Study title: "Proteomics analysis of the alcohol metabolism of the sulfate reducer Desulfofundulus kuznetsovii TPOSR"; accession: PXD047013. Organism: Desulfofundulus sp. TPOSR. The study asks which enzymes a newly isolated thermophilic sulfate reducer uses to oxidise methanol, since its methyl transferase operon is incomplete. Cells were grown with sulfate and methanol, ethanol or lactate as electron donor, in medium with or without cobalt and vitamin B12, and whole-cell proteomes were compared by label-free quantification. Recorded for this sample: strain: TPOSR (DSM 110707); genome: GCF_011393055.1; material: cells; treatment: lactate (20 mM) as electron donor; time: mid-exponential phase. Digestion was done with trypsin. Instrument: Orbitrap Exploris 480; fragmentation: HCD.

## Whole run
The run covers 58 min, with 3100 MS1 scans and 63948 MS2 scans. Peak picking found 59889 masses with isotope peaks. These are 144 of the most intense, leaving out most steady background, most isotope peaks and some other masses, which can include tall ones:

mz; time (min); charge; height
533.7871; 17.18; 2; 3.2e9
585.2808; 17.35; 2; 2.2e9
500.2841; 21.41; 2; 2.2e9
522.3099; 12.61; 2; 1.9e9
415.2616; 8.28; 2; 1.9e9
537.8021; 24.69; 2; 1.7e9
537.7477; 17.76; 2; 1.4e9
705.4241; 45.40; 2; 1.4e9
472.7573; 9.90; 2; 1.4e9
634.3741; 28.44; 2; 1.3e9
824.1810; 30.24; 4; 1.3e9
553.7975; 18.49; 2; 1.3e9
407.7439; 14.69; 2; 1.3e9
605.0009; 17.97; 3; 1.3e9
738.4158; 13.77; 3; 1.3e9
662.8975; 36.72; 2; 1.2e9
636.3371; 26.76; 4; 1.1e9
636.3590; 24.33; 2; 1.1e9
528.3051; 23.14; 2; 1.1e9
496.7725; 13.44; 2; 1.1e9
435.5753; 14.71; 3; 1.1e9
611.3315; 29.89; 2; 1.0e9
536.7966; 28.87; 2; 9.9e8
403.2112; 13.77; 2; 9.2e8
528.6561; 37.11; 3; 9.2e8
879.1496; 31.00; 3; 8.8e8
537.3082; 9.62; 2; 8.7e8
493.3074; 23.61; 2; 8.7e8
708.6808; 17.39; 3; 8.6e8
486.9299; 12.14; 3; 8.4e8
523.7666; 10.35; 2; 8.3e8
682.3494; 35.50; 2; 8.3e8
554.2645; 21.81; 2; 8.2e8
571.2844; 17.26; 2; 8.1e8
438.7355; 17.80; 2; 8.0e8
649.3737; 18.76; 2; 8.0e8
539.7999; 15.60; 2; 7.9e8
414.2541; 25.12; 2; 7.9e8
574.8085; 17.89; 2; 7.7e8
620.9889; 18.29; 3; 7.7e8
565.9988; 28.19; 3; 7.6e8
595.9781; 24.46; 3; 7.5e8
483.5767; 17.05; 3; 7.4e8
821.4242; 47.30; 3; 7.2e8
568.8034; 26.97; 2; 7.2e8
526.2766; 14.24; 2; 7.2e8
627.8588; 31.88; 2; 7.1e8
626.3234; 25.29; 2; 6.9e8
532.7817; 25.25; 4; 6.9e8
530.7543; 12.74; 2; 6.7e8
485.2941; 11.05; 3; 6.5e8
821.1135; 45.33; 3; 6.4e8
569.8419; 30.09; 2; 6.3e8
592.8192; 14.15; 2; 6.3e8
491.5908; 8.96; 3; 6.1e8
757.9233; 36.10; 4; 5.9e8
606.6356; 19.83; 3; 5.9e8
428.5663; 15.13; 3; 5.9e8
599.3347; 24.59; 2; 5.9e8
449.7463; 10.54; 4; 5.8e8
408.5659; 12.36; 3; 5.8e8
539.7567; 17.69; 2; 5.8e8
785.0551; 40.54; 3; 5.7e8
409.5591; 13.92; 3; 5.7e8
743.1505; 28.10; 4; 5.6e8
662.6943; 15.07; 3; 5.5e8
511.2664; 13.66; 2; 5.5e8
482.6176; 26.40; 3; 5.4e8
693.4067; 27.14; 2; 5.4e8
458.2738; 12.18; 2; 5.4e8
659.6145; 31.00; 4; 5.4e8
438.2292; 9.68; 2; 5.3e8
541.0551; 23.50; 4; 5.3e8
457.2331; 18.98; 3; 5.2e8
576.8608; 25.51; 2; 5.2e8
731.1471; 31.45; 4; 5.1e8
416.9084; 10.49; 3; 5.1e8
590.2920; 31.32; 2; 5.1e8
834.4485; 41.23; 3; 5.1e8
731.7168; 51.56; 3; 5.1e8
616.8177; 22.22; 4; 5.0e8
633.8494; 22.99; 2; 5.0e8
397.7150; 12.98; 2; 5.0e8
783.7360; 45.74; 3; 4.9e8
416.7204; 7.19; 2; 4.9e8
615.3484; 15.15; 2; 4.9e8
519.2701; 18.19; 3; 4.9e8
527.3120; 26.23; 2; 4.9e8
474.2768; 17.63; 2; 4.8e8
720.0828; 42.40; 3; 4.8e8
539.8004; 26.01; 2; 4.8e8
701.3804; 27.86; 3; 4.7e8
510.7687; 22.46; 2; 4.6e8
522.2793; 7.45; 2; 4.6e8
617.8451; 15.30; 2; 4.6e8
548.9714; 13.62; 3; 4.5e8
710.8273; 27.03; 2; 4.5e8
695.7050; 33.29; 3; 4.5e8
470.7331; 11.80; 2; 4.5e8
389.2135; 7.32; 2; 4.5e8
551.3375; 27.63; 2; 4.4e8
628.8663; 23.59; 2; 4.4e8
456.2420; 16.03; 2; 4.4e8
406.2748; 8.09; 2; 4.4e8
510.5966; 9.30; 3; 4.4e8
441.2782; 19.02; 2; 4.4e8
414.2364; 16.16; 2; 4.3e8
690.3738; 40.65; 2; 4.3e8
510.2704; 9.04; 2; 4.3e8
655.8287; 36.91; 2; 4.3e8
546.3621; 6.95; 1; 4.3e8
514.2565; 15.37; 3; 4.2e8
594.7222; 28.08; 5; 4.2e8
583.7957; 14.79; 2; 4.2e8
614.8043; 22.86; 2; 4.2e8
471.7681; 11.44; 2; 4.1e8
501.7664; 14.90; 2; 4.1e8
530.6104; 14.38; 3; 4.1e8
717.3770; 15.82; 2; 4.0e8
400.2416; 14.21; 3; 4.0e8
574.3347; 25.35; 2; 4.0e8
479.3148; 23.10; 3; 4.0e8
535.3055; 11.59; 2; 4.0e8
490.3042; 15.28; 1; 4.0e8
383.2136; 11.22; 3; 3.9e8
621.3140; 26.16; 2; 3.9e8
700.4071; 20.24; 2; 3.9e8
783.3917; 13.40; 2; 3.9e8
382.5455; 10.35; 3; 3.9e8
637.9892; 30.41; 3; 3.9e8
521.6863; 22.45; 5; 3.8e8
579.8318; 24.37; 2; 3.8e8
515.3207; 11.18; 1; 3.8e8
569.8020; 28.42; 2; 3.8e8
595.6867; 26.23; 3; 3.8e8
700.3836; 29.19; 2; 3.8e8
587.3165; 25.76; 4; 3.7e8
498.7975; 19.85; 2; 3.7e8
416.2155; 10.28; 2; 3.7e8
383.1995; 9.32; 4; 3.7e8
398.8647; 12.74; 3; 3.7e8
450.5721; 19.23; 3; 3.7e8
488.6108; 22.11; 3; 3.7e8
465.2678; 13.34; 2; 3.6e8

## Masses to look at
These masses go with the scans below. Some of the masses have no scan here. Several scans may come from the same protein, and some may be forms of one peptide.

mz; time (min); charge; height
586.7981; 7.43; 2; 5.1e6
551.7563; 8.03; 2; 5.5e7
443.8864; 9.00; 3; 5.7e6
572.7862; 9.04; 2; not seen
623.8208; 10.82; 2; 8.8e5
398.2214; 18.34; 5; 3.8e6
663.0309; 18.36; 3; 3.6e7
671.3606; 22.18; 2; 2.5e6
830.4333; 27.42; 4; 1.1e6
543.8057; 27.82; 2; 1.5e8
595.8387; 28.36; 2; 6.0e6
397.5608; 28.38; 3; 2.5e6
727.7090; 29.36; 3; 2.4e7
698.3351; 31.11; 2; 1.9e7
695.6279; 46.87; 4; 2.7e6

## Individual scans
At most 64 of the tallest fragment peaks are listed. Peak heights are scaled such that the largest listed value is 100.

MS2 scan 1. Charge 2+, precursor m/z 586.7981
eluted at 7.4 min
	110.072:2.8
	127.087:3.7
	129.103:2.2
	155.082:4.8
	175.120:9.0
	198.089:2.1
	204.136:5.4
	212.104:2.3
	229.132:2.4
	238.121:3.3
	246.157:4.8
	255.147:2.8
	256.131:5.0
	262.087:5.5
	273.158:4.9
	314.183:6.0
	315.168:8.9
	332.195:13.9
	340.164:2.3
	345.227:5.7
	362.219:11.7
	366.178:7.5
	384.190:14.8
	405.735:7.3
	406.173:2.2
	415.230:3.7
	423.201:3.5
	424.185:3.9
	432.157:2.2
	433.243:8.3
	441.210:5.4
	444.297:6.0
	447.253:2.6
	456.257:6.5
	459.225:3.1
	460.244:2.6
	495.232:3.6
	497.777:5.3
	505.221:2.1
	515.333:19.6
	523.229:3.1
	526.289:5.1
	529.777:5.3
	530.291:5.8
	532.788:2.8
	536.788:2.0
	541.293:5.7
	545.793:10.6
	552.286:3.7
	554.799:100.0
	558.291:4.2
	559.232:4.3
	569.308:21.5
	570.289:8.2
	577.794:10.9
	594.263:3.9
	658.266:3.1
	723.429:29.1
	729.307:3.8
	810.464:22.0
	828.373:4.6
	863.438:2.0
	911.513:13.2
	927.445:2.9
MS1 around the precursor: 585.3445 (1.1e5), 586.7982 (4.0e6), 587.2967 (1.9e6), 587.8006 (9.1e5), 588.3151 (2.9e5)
Fragment annotation:
175.12: y1 +R
246.16: y2 +A
345.23: y3 +V
444.30: y4 +V
515.33: y5 +A
723.43: y7 +HA
362.22: y7 2+
810.46: y8 +S
405.74: y8 2+
911.51: y9 +T
456.26: y9 2+
529.78: y10 2+ +M[+15.9949]
558.29: y11 2+ +G
262.09: b3 +GGM[+15.9949]
658.27: b7
729.31: b8 +A
828.37: b9 +V
927.45: b10 +V
229.13: y2-NH3
447.25: y9-H2O 2+
497.78: y10-CH4SO 2+
526.29: y11-CH4SO 2+
198.09: b3-CH4SO
432.16: b5-H2O
523.23: b6-CH4SO
594.26: b7-CH4SO
863.44: b10-CH4SO
554.80: parent-CH4SO 2+
577.79: parent-H2O 2+
110.07: imm. H
Suggested sequence: GGM[+15.9949]TSHAAVVAR 0.99
From: Pyruvate, phosphate dikinase (SAMN02745219_00017, A0A1M6A5N3, Desulfofundulus thermosubterraneus)

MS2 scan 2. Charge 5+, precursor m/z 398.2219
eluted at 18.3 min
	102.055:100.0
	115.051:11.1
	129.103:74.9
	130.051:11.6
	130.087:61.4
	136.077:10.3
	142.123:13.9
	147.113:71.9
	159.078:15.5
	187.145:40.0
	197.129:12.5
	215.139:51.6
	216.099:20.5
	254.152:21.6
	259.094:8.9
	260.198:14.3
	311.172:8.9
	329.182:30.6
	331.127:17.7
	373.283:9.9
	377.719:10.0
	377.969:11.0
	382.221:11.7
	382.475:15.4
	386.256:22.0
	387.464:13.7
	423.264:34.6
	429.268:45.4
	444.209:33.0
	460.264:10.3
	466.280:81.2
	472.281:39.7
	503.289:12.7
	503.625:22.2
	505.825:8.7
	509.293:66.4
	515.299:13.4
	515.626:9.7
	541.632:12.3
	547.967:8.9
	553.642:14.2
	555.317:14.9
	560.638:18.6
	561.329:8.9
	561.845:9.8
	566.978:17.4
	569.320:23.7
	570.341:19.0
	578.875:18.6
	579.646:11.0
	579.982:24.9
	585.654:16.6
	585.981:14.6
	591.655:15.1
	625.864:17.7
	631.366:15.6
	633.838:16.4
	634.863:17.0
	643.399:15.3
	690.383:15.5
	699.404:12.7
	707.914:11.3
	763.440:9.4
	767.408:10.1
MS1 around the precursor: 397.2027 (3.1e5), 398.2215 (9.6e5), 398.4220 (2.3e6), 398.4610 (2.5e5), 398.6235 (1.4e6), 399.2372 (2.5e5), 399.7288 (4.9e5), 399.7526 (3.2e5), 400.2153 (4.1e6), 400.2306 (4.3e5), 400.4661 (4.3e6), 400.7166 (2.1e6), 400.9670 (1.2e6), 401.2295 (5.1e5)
Fragment annotation:
147.11: y1 +K
260.20: y2 +L
373.28: y3 +L
187.15: y3 2+
631.37: y5 +EE
578.88: y9 2+
386.26: y9 3+
643.40: y10 2+ +E
429.27: y10 3+
707.91: y11 2+ +E
472.28: y11 3+
515.30: y12 3+ +E
553.64: y13 3+ +D
591.66: y15 3+ +GG
215.14: b2 +LT
329.18: b4 +GG
444.21: b5 +D
129.10: y1-H2O
130.09: y1-NH3
699.40: y11-NH3 2+
763.44: y12-H2O 2+
197.13: b2-H2O
254.15: b3-H2O
311.17: b4-H2O
115.05: GG internal
159.08: TG internal
216.10: TGG internal
259.09: EE internal
331.13: TGGD internal
102.06: imm. E
Suggested sequence: LTGGDEEELRKKEELLK 0.99
From: Pyruvate, phosphate dikinase (SAMN02745219_00017, A0A1M6A5N3, Desulfofundulus thermosubterraneus)

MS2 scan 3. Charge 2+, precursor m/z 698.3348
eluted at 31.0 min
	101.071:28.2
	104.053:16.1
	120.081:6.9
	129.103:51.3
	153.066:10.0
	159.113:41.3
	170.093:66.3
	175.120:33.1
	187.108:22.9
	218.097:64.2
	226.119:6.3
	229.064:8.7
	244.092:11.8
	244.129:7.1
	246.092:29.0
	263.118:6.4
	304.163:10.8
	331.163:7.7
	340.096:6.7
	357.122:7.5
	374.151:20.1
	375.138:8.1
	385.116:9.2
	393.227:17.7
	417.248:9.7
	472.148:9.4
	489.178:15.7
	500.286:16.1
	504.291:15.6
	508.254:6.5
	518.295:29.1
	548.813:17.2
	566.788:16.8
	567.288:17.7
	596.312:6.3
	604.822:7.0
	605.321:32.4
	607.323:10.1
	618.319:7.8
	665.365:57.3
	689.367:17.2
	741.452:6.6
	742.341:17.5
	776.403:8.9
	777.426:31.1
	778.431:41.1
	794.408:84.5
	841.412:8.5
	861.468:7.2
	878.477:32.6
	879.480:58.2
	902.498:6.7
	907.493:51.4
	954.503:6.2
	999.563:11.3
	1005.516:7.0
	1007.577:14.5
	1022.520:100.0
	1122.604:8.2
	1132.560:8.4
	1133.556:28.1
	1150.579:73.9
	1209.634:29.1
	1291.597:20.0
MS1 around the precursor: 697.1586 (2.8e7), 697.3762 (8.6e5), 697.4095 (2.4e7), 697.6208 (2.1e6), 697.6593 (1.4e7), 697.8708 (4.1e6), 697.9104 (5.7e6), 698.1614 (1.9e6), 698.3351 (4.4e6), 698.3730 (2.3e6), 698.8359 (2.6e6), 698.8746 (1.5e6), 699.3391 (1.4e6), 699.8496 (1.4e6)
Fragment annotation:
175.12: y1 +R
304.16: y2 +E
417.25: y3 +I
518.30: y4 +T
665.37: y5 +F
794.41: y6 +E
907.49: y7 +I
1022.52: y8 +D
1150.58: y9 +Q
246.09: b2 +NM
374.15: b3 +Q
489.18: b4 +D
500.29: y4-H2O
776.40: y6-H2O
1132.56: y9-H2O
1133.56: y9-NH3
566.79: y9-H2O 2+
229.06: b2-NH3
357.12: b3-NH3
472.15: b4-NH3
218.10: a2
244.09: QD internal
375.14: MQD internal
101.07: imm. Q
104.05: imm. M
120.08: imm. F
567.29: y9-H2O 2+ isotope
Suggested sequence: NMQDIEFTIER 0.99
From: Pyruvate, phosphate dikinase (SAMN02745219_00017, A0A1M6A5N3, Desulfofundulus thermosubterraneus)

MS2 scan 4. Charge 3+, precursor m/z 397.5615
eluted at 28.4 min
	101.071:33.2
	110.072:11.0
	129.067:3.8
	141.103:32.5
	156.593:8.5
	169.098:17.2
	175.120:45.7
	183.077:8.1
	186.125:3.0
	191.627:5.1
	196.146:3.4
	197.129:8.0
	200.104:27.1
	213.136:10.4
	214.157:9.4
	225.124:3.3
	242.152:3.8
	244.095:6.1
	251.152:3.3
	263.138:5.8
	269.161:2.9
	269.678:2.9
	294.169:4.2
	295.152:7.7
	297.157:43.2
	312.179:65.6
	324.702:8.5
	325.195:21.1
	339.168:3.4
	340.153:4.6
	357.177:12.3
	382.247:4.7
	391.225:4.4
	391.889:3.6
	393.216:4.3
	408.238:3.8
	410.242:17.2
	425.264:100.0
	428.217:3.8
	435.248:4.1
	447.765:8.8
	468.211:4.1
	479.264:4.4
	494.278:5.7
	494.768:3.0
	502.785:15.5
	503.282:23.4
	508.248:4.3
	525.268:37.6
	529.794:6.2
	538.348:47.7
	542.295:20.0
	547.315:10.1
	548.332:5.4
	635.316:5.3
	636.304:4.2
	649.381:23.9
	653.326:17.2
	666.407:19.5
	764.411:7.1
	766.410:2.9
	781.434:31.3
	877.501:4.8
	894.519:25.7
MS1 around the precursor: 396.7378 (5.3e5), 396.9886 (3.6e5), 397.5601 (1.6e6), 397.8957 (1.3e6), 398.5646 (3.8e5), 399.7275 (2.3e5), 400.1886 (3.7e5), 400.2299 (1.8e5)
Fragment annotation:
175.12: y1 +R
312.18: y2 +H
156.59: y2 2+
425.26: y3 +L
213.14: y3 2+
538.35: y4 +L
269.68: y4 2+
666.41: y5 +Q
781.43: y6 +D
391.23: y6 2+
894.52: y7 +L
447.77: y7 2+
547.32: y9 2+ +AQ
169.10: b2 +PA
297.16: b3 +Q
410.24: b4 +L
525.27: b5 +D
653.33: b6 +Q
766.41: b7 +L
294.17: y2-H2O
295.15: y2-NH3
408.24: y3-NH3
649.38: y5-NH3
325.20: y5-NH3 2+
764.41: y6-NH3
502.79: y8-H2O 2+
503.28: y8-NH3 2+
393.22: b4-NH3
635.32: b6-H2O
636.30: b6-NH3
141.10: a2
269.16: a3
382.25: a4
391.89: parent-NH3 3+
200.10: AQ internal
214.16: QL-CO internal
242.15: QL internal
244.10: DQ internal
251.15: LH internal
357.18: QLD internal
428.22: AQLD internal
101.07: imm. Q
110.07: imm. H
Suggested sequence: PAQLDQLLHR 0.99
From: Pyruvate, phosphate dikinase (SAMN02745219_00017, A0A1M6A5N3, Desulfofundulus thermosubterraneus)

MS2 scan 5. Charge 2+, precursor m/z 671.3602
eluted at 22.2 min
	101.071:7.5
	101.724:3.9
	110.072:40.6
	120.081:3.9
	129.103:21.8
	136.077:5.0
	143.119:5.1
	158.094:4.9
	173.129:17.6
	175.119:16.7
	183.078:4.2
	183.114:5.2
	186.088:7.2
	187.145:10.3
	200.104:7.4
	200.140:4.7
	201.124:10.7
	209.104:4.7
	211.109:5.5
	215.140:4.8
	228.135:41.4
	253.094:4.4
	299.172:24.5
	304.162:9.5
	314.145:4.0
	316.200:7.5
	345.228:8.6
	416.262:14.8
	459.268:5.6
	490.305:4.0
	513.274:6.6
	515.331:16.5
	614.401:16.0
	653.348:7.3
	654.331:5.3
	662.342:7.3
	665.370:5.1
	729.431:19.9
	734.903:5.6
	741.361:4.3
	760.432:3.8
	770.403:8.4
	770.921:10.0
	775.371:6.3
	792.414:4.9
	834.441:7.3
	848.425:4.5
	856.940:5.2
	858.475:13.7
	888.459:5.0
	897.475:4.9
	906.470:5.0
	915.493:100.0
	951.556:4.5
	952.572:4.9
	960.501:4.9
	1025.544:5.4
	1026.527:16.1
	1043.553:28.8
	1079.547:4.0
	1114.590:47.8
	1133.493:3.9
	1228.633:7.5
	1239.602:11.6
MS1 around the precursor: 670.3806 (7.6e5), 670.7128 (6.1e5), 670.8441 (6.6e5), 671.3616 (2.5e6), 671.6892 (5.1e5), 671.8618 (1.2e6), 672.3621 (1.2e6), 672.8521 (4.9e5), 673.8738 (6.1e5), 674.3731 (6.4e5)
Fragment annotation:
175.12: y1 +R
345.23: y3 +GI
416.26: y4 +A
515.33: y5 +V
614.40: y6 +V
729.43: y7 +D
858.48: y8 +E
915.49: y9 +G
1043.55: y10 +Q
1114.59: y11 +A
1228.63: y12 +N
228.14: b2 +LN
299.17: b3 +A
158.09: y1-NH3
897.48: y9-H2O
1025.54: y10-H2O
1026.53: y10-NH3
513.27: y10-H2O 2+
211.11: b2-NH3
200.14: a2
186.09: NA internal
200.10: AQ internal
314.15: NAQ internal
101.07: imm. Q
Suggested sequence: LNAQGEDVVAGIR 0.50; alternatively INAQGEDVVAGIR 0.50
I/L variants: identical fragment masses.
From: Pyruvate, phosphate dikinase (SAMN02745219_00017, A0A1M6A5N3, Desulfofundulus thermosubterraneus)

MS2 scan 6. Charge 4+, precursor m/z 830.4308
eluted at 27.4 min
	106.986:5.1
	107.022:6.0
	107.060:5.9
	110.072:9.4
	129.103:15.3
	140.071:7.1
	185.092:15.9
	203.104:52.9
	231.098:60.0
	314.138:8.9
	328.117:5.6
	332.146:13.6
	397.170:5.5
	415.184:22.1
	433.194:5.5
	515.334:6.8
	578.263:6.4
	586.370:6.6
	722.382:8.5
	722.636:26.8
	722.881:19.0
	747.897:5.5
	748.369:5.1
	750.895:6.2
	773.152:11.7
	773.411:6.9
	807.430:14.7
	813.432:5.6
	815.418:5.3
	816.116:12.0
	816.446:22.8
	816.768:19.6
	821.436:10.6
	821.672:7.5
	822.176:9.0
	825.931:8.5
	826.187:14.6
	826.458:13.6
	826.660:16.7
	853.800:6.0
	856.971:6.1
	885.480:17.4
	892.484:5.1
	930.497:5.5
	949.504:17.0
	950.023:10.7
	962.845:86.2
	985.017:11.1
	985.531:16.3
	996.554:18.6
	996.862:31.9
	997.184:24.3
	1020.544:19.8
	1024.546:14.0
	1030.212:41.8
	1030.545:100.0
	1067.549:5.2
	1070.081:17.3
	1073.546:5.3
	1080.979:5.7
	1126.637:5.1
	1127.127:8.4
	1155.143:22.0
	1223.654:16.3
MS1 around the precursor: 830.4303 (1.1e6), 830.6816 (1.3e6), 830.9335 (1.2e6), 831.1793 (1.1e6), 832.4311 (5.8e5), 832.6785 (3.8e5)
Fragment annotation:
515.33: y5
586.37: y6 +A
750.90: y15 2+
807.43: y16 2+ +L
856.97: y17 2+ +V
885.48: y18 2+ +G
949.50: y19 2+ +Q
985.02: y20 2+ +A
1020.54: y21 2+ +A
1070.08: y22 2+ +V
1126.64: y23 2+ +I
1155.14: y24 2+ +G
1223.65: y25 2+ +H
816.12: y25 3+
853.80: y26 3+ +I
930.50: y28 3+ +DD
962.85: y29 3+ +P
1030.21: y31 3+ +TT
231.10: b2 +TE
332.15: b3 +T
433.19: b4 +T
1024.55: y10-H2O
314.14: b3-H2O
415.18: b4-H2O
1073.55: b21-NH3 2+
203.10: a2
825.93: parent-H2O 4+
328.12: PDD internal
578.26: PDDIH internal
110.07: imm. H
816.45: y25 3+ isotope
826.19: parent-H2O 4+ isotope
1030.55: y31 3+ isotope
Suggested sequence: TETTPDDIHGIVAAQGVLTSRGGMTSHAAVVAR 0.99
From: Pyruvate, phosphate dikinase (SAMN02745219_00017, A0A1M6A5N3, Desulfofundulus thermosubterraneus)

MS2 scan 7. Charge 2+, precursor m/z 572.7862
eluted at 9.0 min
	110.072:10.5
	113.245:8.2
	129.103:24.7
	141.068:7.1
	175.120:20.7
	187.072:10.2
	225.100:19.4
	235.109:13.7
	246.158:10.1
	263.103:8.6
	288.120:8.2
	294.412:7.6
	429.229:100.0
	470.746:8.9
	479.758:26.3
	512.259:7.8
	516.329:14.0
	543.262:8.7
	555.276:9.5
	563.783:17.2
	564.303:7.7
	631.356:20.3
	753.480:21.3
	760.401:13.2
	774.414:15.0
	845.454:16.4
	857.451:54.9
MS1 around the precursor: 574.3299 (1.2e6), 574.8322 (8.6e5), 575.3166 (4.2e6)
Fragment annotation:
175.12: y1 +R
246.16: y2 +A
516.33: y5 +AAK
631.36: y6 +D
760.40: y7 +E
857.45: y8 +P
429.23: y8 2+
479.76: y9 2+ +T
187.07: b2 +AD
288.12: b3 +T
470.75: y9-H2O 2+
563.78: parent-H2O 2+
Suggested sequence: ADTPEDAAKAR 0.99
From: Pyruvate, phosphate dikinase (SAMN02745219_00017, A0A1M6A5N3, Desulfofundulus thermosubterraneus)

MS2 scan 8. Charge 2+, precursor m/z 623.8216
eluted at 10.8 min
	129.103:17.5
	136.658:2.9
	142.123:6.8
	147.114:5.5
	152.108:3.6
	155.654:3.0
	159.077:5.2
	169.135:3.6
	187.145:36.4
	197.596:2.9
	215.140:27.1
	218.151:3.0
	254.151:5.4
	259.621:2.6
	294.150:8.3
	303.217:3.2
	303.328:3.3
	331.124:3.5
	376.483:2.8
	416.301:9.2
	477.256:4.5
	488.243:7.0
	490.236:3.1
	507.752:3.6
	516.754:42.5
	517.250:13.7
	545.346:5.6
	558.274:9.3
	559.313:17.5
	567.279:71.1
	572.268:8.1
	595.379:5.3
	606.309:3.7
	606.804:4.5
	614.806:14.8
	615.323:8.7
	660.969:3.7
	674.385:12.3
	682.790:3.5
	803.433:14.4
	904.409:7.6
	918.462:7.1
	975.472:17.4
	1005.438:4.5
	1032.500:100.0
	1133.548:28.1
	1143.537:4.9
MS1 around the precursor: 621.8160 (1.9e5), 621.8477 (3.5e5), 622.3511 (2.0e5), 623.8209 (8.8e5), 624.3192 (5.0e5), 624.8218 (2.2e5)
Fragment annotation:
147.11: y1 +K
303.22: y2 +R
416.30: y3 +L
545.35: y4 +E
674.39: y5 +E
803.43: y6 +E
918.46: y7 +D
975.47: y8 +G
488.24: y8 2+
1032.50: y9 +G
516.75: y9 2+
1133.55: y10 +T
567.28: y10 2+
215.14: b2 +LT
129.10: y1-H2O
507.75: y9-H2O 2+
558.27: y10-H2O 2+
254.15: b3-H2O
187.15: a2
159.08: TG internal
331.12: TGGD internal
Suggested sequence: LTGGDEEELRK 0.99
From: Pyruvate, phosphate dikinase (SAMN02745219_00017, A0A1M6A5N3, Desulfofundulus thermosubterraneus)

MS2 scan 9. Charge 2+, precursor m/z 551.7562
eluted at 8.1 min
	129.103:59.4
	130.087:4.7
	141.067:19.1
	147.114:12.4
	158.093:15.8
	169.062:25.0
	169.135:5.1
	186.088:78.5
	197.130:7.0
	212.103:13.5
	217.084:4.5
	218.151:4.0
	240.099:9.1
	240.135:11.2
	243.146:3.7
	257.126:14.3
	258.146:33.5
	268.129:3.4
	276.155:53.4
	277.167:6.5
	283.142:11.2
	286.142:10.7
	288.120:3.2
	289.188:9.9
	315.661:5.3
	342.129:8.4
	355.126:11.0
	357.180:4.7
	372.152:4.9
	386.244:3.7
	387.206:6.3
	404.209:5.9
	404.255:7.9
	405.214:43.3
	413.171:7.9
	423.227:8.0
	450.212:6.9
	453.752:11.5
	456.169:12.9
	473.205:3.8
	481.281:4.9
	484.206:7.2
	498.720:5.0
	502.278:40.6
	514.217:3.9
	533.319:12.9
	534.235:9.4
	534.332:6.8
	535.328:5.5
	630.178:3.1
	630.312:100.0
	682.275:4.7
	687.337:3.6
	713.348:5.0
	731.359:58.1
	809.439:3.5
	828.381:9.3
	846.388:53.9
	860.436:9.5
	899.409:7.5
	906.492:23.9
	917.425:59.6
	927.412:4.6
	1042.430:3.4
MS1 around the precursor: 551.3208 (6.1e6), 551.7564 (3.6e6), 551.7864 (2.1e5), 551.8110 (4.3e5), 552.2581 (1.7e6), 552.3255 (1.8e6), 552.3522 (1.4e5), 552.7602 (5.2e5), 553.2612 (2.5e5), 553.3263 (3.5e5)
Fragment annotation:
147.11: y1 +K
218.15: y2 +A
289.19: y3 +A
630.31: y6 +PED
315.66: y6 2+
731.36: y7 +T
846.39: y8 +D
917.43: y9 +A
186.09: b2 +AN
257.13: b3 +A
372.15: b4 +D
473.21: b5 +T
129.10: y1-H2O
130.09: y1-NH3
713.35: y7-H2O
357.18: y7-H2O 2+
828.38: y8-H2O
899.41: y9-H2O
450.21: y9-H2O 2+
169.06: b2-NH3
240.10: b3-NH3
355.13: b4-NH3
456.17: b5-NH3
682.28: b7-NH3
158.09: a2
217.08: DT internal
288.12: ADT internal
342.13: PED internal
413.17: PEDA internal
484.21: PEDAA internal
Suggested sequence: ANADTPEDAAK 0.99
From: Pyruvate, phosphate dikinase (SAMN02745219_00017, A0A1M6A5N3, Desulfofundulus thermosubterraneus)

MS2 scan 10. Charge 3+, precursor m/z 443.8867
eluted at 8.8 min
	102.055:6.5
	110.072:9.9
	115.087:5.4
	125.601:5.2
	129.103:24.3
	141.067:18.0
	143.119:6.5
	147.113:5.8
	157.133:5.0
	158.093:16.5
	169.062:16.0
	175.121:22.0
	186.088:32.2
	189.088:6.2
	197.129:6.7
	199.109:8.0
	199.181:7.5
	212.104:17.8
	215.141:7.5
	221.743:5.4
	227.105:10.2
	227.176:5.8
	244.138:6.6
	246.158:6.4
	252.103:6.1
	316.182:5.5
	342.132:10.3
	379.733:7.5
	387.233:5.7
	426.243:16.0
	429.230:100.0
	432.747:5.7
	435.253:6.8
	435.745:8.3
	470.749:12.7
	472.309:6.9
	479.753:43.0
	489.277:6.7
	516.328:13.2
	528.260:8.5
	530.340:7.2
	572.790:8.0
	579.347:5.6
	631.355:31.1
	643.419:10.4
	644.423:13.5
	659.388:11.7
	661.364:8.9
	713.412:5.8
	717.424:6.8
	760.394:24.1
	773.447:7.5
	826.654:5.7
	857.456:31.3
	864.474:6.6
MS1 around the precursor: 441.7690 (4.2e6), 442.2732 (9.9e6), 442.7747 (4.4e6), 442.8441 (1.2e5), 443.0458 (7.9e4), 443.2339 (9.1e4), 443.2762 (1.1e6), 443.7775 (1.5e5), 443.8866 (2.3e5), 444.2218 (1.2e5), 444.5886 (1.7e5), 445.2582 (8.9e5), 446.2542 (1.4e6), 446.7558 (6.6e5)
Relative to scan 7, the neutral mass is about 185.08 Da heavier. The peaks in common include that scan's y1, y2, y5, y6, y7, y8, y8 2+ and y9 2+.
Fragment annotation:
175.12: y1 +R
246.16: y2 +A
516.33: y5 +AAK
631.36: y6 +D
316.18: y6 2+
760.39: y7 +E
857.46: y8 +P
429.23: y8 2+
479.75: y9 2+ +T
572.79: y11 2+ +AD
186.09: b2 +AN
470.75: y9-H2O 2+
528.26: y10-H2O 2+
169.06: b2-NH3
158.09: a2
199.11: TP internal
227.11: PE internal
342.13: PED internal
102.06: imm. E
Suggested sequence: ANADTPEDAAKAR 0.99
From: Pyruvate, phosphate dikinase (SAMN02745219_00017, A0A1M6A5N3, Desulfofundulus thermosubterraneus)

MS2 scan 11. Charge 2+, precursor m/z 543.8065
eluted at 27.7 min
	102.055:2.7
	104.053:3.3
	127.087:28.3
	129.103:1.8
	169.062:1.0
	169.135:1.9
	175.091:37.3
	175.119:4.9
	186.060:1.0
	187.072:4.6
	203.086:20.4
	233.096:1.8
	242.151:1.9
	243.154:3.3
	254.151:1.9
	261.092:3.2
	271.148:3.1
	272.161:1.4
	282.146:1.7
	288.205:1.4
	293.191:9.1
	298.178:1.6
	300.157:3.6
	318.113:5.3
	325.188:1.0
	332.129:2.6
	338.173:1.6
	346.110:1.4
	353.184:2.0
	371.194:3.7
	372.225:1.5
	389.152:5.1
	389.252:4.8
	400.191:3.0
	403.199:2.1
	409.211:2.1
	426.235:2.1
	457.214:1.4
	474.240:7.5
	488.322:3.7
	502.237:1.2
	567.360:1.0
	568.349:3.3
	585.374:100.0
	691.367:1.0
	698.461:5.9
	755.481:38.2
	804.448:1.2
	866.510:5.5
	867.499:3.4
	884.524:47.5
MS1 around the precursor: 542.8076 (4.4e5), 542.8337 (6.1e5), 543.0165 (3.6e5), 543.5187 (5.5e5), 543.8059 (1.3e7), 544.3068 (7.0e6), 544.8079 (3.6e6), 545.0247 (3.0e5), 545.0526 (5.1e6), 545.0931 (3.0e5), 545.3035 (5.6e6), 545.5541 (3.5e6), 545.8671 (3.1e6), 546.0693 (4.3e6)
Fragment annotation:
175.12: y1 +R
288.21: y2 +I
389.25: y3 +T
488.32: y4 +V
585.37: y5 +P
293.19: y5 2+
698.46: y6 +L
755.48: y7 +G
884.52: y8 +E
203.09: b2 +AM
332.13: b3 +E
389.15: b4 +G
502.24: b5 +L
372.23: y3-NH3
567.36: y5-H2O
568.35: y5-NH3
866.51: y8-H2O
867.50: y8-NH3
175.09: a2
474.24: a5
169.06: EG-H2O internal
187.07: EG internal
233.10: ME-CO internal
261.09: ME internal
282.15: EGL-H2O internal
298.18: PVT internal
300.16: EGL internal
318.11: MEG internal
102.06: imm. E
104.05: imm. M
Suggested sequence: AMEGLPVTIR 0.99
From: Pyruvate, phosphate dikinase (SAMN02745219_00017, A0A1M6A5N3, Desulfofundulus thermosubterraneus)

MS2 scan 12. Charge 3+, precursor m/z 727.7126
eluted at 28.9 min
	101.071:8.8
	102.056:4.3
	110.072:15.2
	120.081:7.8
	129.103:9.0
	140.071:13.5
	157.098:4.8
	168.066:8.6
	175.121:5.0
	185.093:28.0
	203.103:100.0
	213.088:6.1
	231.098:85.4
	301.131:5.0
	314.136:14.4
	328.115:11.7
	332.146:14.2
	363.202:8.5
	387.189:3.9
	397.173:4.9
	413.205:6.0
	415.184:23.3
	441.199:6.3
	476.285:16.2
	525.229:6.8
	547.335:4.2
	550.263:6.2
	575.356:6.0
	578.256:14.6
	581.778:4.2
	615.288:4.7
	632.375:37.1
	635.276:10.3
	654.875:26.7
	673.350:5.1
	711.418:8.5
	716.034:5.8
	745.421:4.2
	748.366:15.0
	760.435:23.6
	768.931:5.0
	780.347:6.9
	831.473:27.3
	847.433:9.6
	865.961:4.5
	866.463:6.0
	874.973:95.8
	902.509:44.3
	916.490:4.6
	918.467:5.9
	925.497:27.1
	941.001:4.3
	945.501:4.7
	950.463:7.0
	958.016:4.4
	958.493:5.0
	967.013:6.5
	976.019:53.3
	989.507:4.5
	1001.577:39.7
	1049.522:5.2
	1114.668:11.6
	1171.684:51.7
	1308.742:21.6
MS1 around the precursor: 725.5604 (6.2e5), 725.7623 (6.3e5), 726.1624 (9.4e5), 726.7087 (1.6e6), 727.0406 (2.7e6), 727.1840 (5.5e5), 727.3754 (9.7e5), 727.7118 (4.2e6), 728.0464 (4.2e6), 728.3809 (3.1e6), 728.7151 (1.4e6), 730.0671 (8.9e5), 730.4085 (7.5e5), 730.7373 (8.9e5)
Against scan 6, this peptide measures about 1137.58 Da lighter. The peaks in common include that scan's b2 and b3. Moved by the same mass, divided by the ion's charge: scan 6's y25 2+ to 654.88 (y13 2+ here).
Fragment annotation:
175.12: y1 +R
363.20: y3 +TS
476.29: y4 +L
575.36: y5 +V
632.38: y6 +G
760.44: y7 +Q
831.47: y8 +A
902.51: y9 +A
1001.58: y10 +V
1114.67: y11 +I
1171.68: y12 +G
1308.74: y13 +H
654.88: y13 2+
711.42: y14 2+ +I
768.93: y15 2+ +D
874.97: y17 2+ +PD
925.50: y18 2+ +T
976.02: y19 2+ +T
231.10: b2 +TE
332.15: b3 +T
865.96: y17-H2O 2+
866.46: y17-NH3 2+
916.49: y18-H2O 2+
967.01: y19-H2O 2+
213.09: b2-H2O
314.14: b3-H2O
415.18: b4-H2O
525.23: b10-H2O 2+
581.78: b11-H2O 2+
203.10: a2
129.10: GV-CO internal
157.10: GV internal
328.12: PDD internal
441.20: PDDI internal
578.26: PDDIH internal
101.07: imm. Q
102.06: imm. E
110.07: imm. H
Suggested sequence: TETTPDDIHGIVAAQGVLTSR 0.99
From: Pyruvate, phosphate dikinase (SAMN02745219_00017, A0A1M6A5N3, Desulfofundulus thermosubterraneus)

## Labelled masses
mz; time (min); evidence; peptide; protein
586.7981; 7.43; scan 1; GGM[+15.9949]TSHAAVVAR; Pyruvate, phosphate dikinase (A0A1M6A5N3)
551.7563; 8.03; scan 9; ANADTPEDAAK; Pyruvate, phosphate dikinase (A0A1M6A5N3)
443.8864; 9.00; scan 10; ANADTPEDAAKAR; Pyruvate, phosphate dikinase (A0A1M6A5N3)
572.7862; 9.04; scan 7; ADTPEDAAKAR; Pyruvate, phosphate dikinase (A0A1M6A5N3)
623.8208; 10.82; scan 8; LTGGDEEELRK; Pyruvate, phosphate dikinase (A0A1M6A5N3)
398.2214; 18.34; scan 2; LTGGDEEELRKKEELLK; Pyruvate, phosphate dikinase (A0A1M6A5N3)
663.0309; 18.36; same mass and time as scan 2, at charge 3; LTGGDEEELRKKEELLK; Pyruvate, phosphate dikinase (A0A1M6A5N3)
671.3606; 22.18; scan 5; LNAQGEDVVAGIR (I or L uncertain); Pyruvate, phosphate dikinase (A0A1M6A5N3)
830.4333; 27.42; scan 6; TETTPDDIHGIVAAQGVLTSRGGMTSHAAVVAR; Pyruvate, phosphate dikinase (A0A1M6A5N3)
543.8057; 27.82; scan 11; AMEGLPVTIR; Pyruvate, phosphate dikinase (A0A1M6A5N3)
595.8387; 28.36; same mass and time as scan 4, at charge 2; PAQLDQLLHR; Pyruvate, phosphate dikinase (A0A1M6A5N3)
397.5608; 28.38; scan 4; PAQLDQLLHR; Pyruvate, phosphate dikinase (A0A1M6A5N3)
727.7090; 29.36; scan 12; TETTPDDIHGIVAAQGVLTSR; Pyruvate, phosphate dikinase (A0A1M6A5N3)
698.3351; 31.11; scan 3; NMQDIEFTIER; Pyruvate, phosphate dikinase (A0A1M6A5N3)
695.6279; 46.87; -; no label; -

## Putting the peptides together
- Scans 1, 2, 3, 4, 5, 6, 7, 8, 9, 10, 11 and 12: 12 peptides of Pyruvate, phosphate dikinase (SAMN02745219_00017, A0A1M6A5N3, Desulfofundulus thermosubterraneus). These scans cover residues 274-286, 318-328, 370-379, 427-459, 536-548, 606-615 and 640-656 of its 880 residues.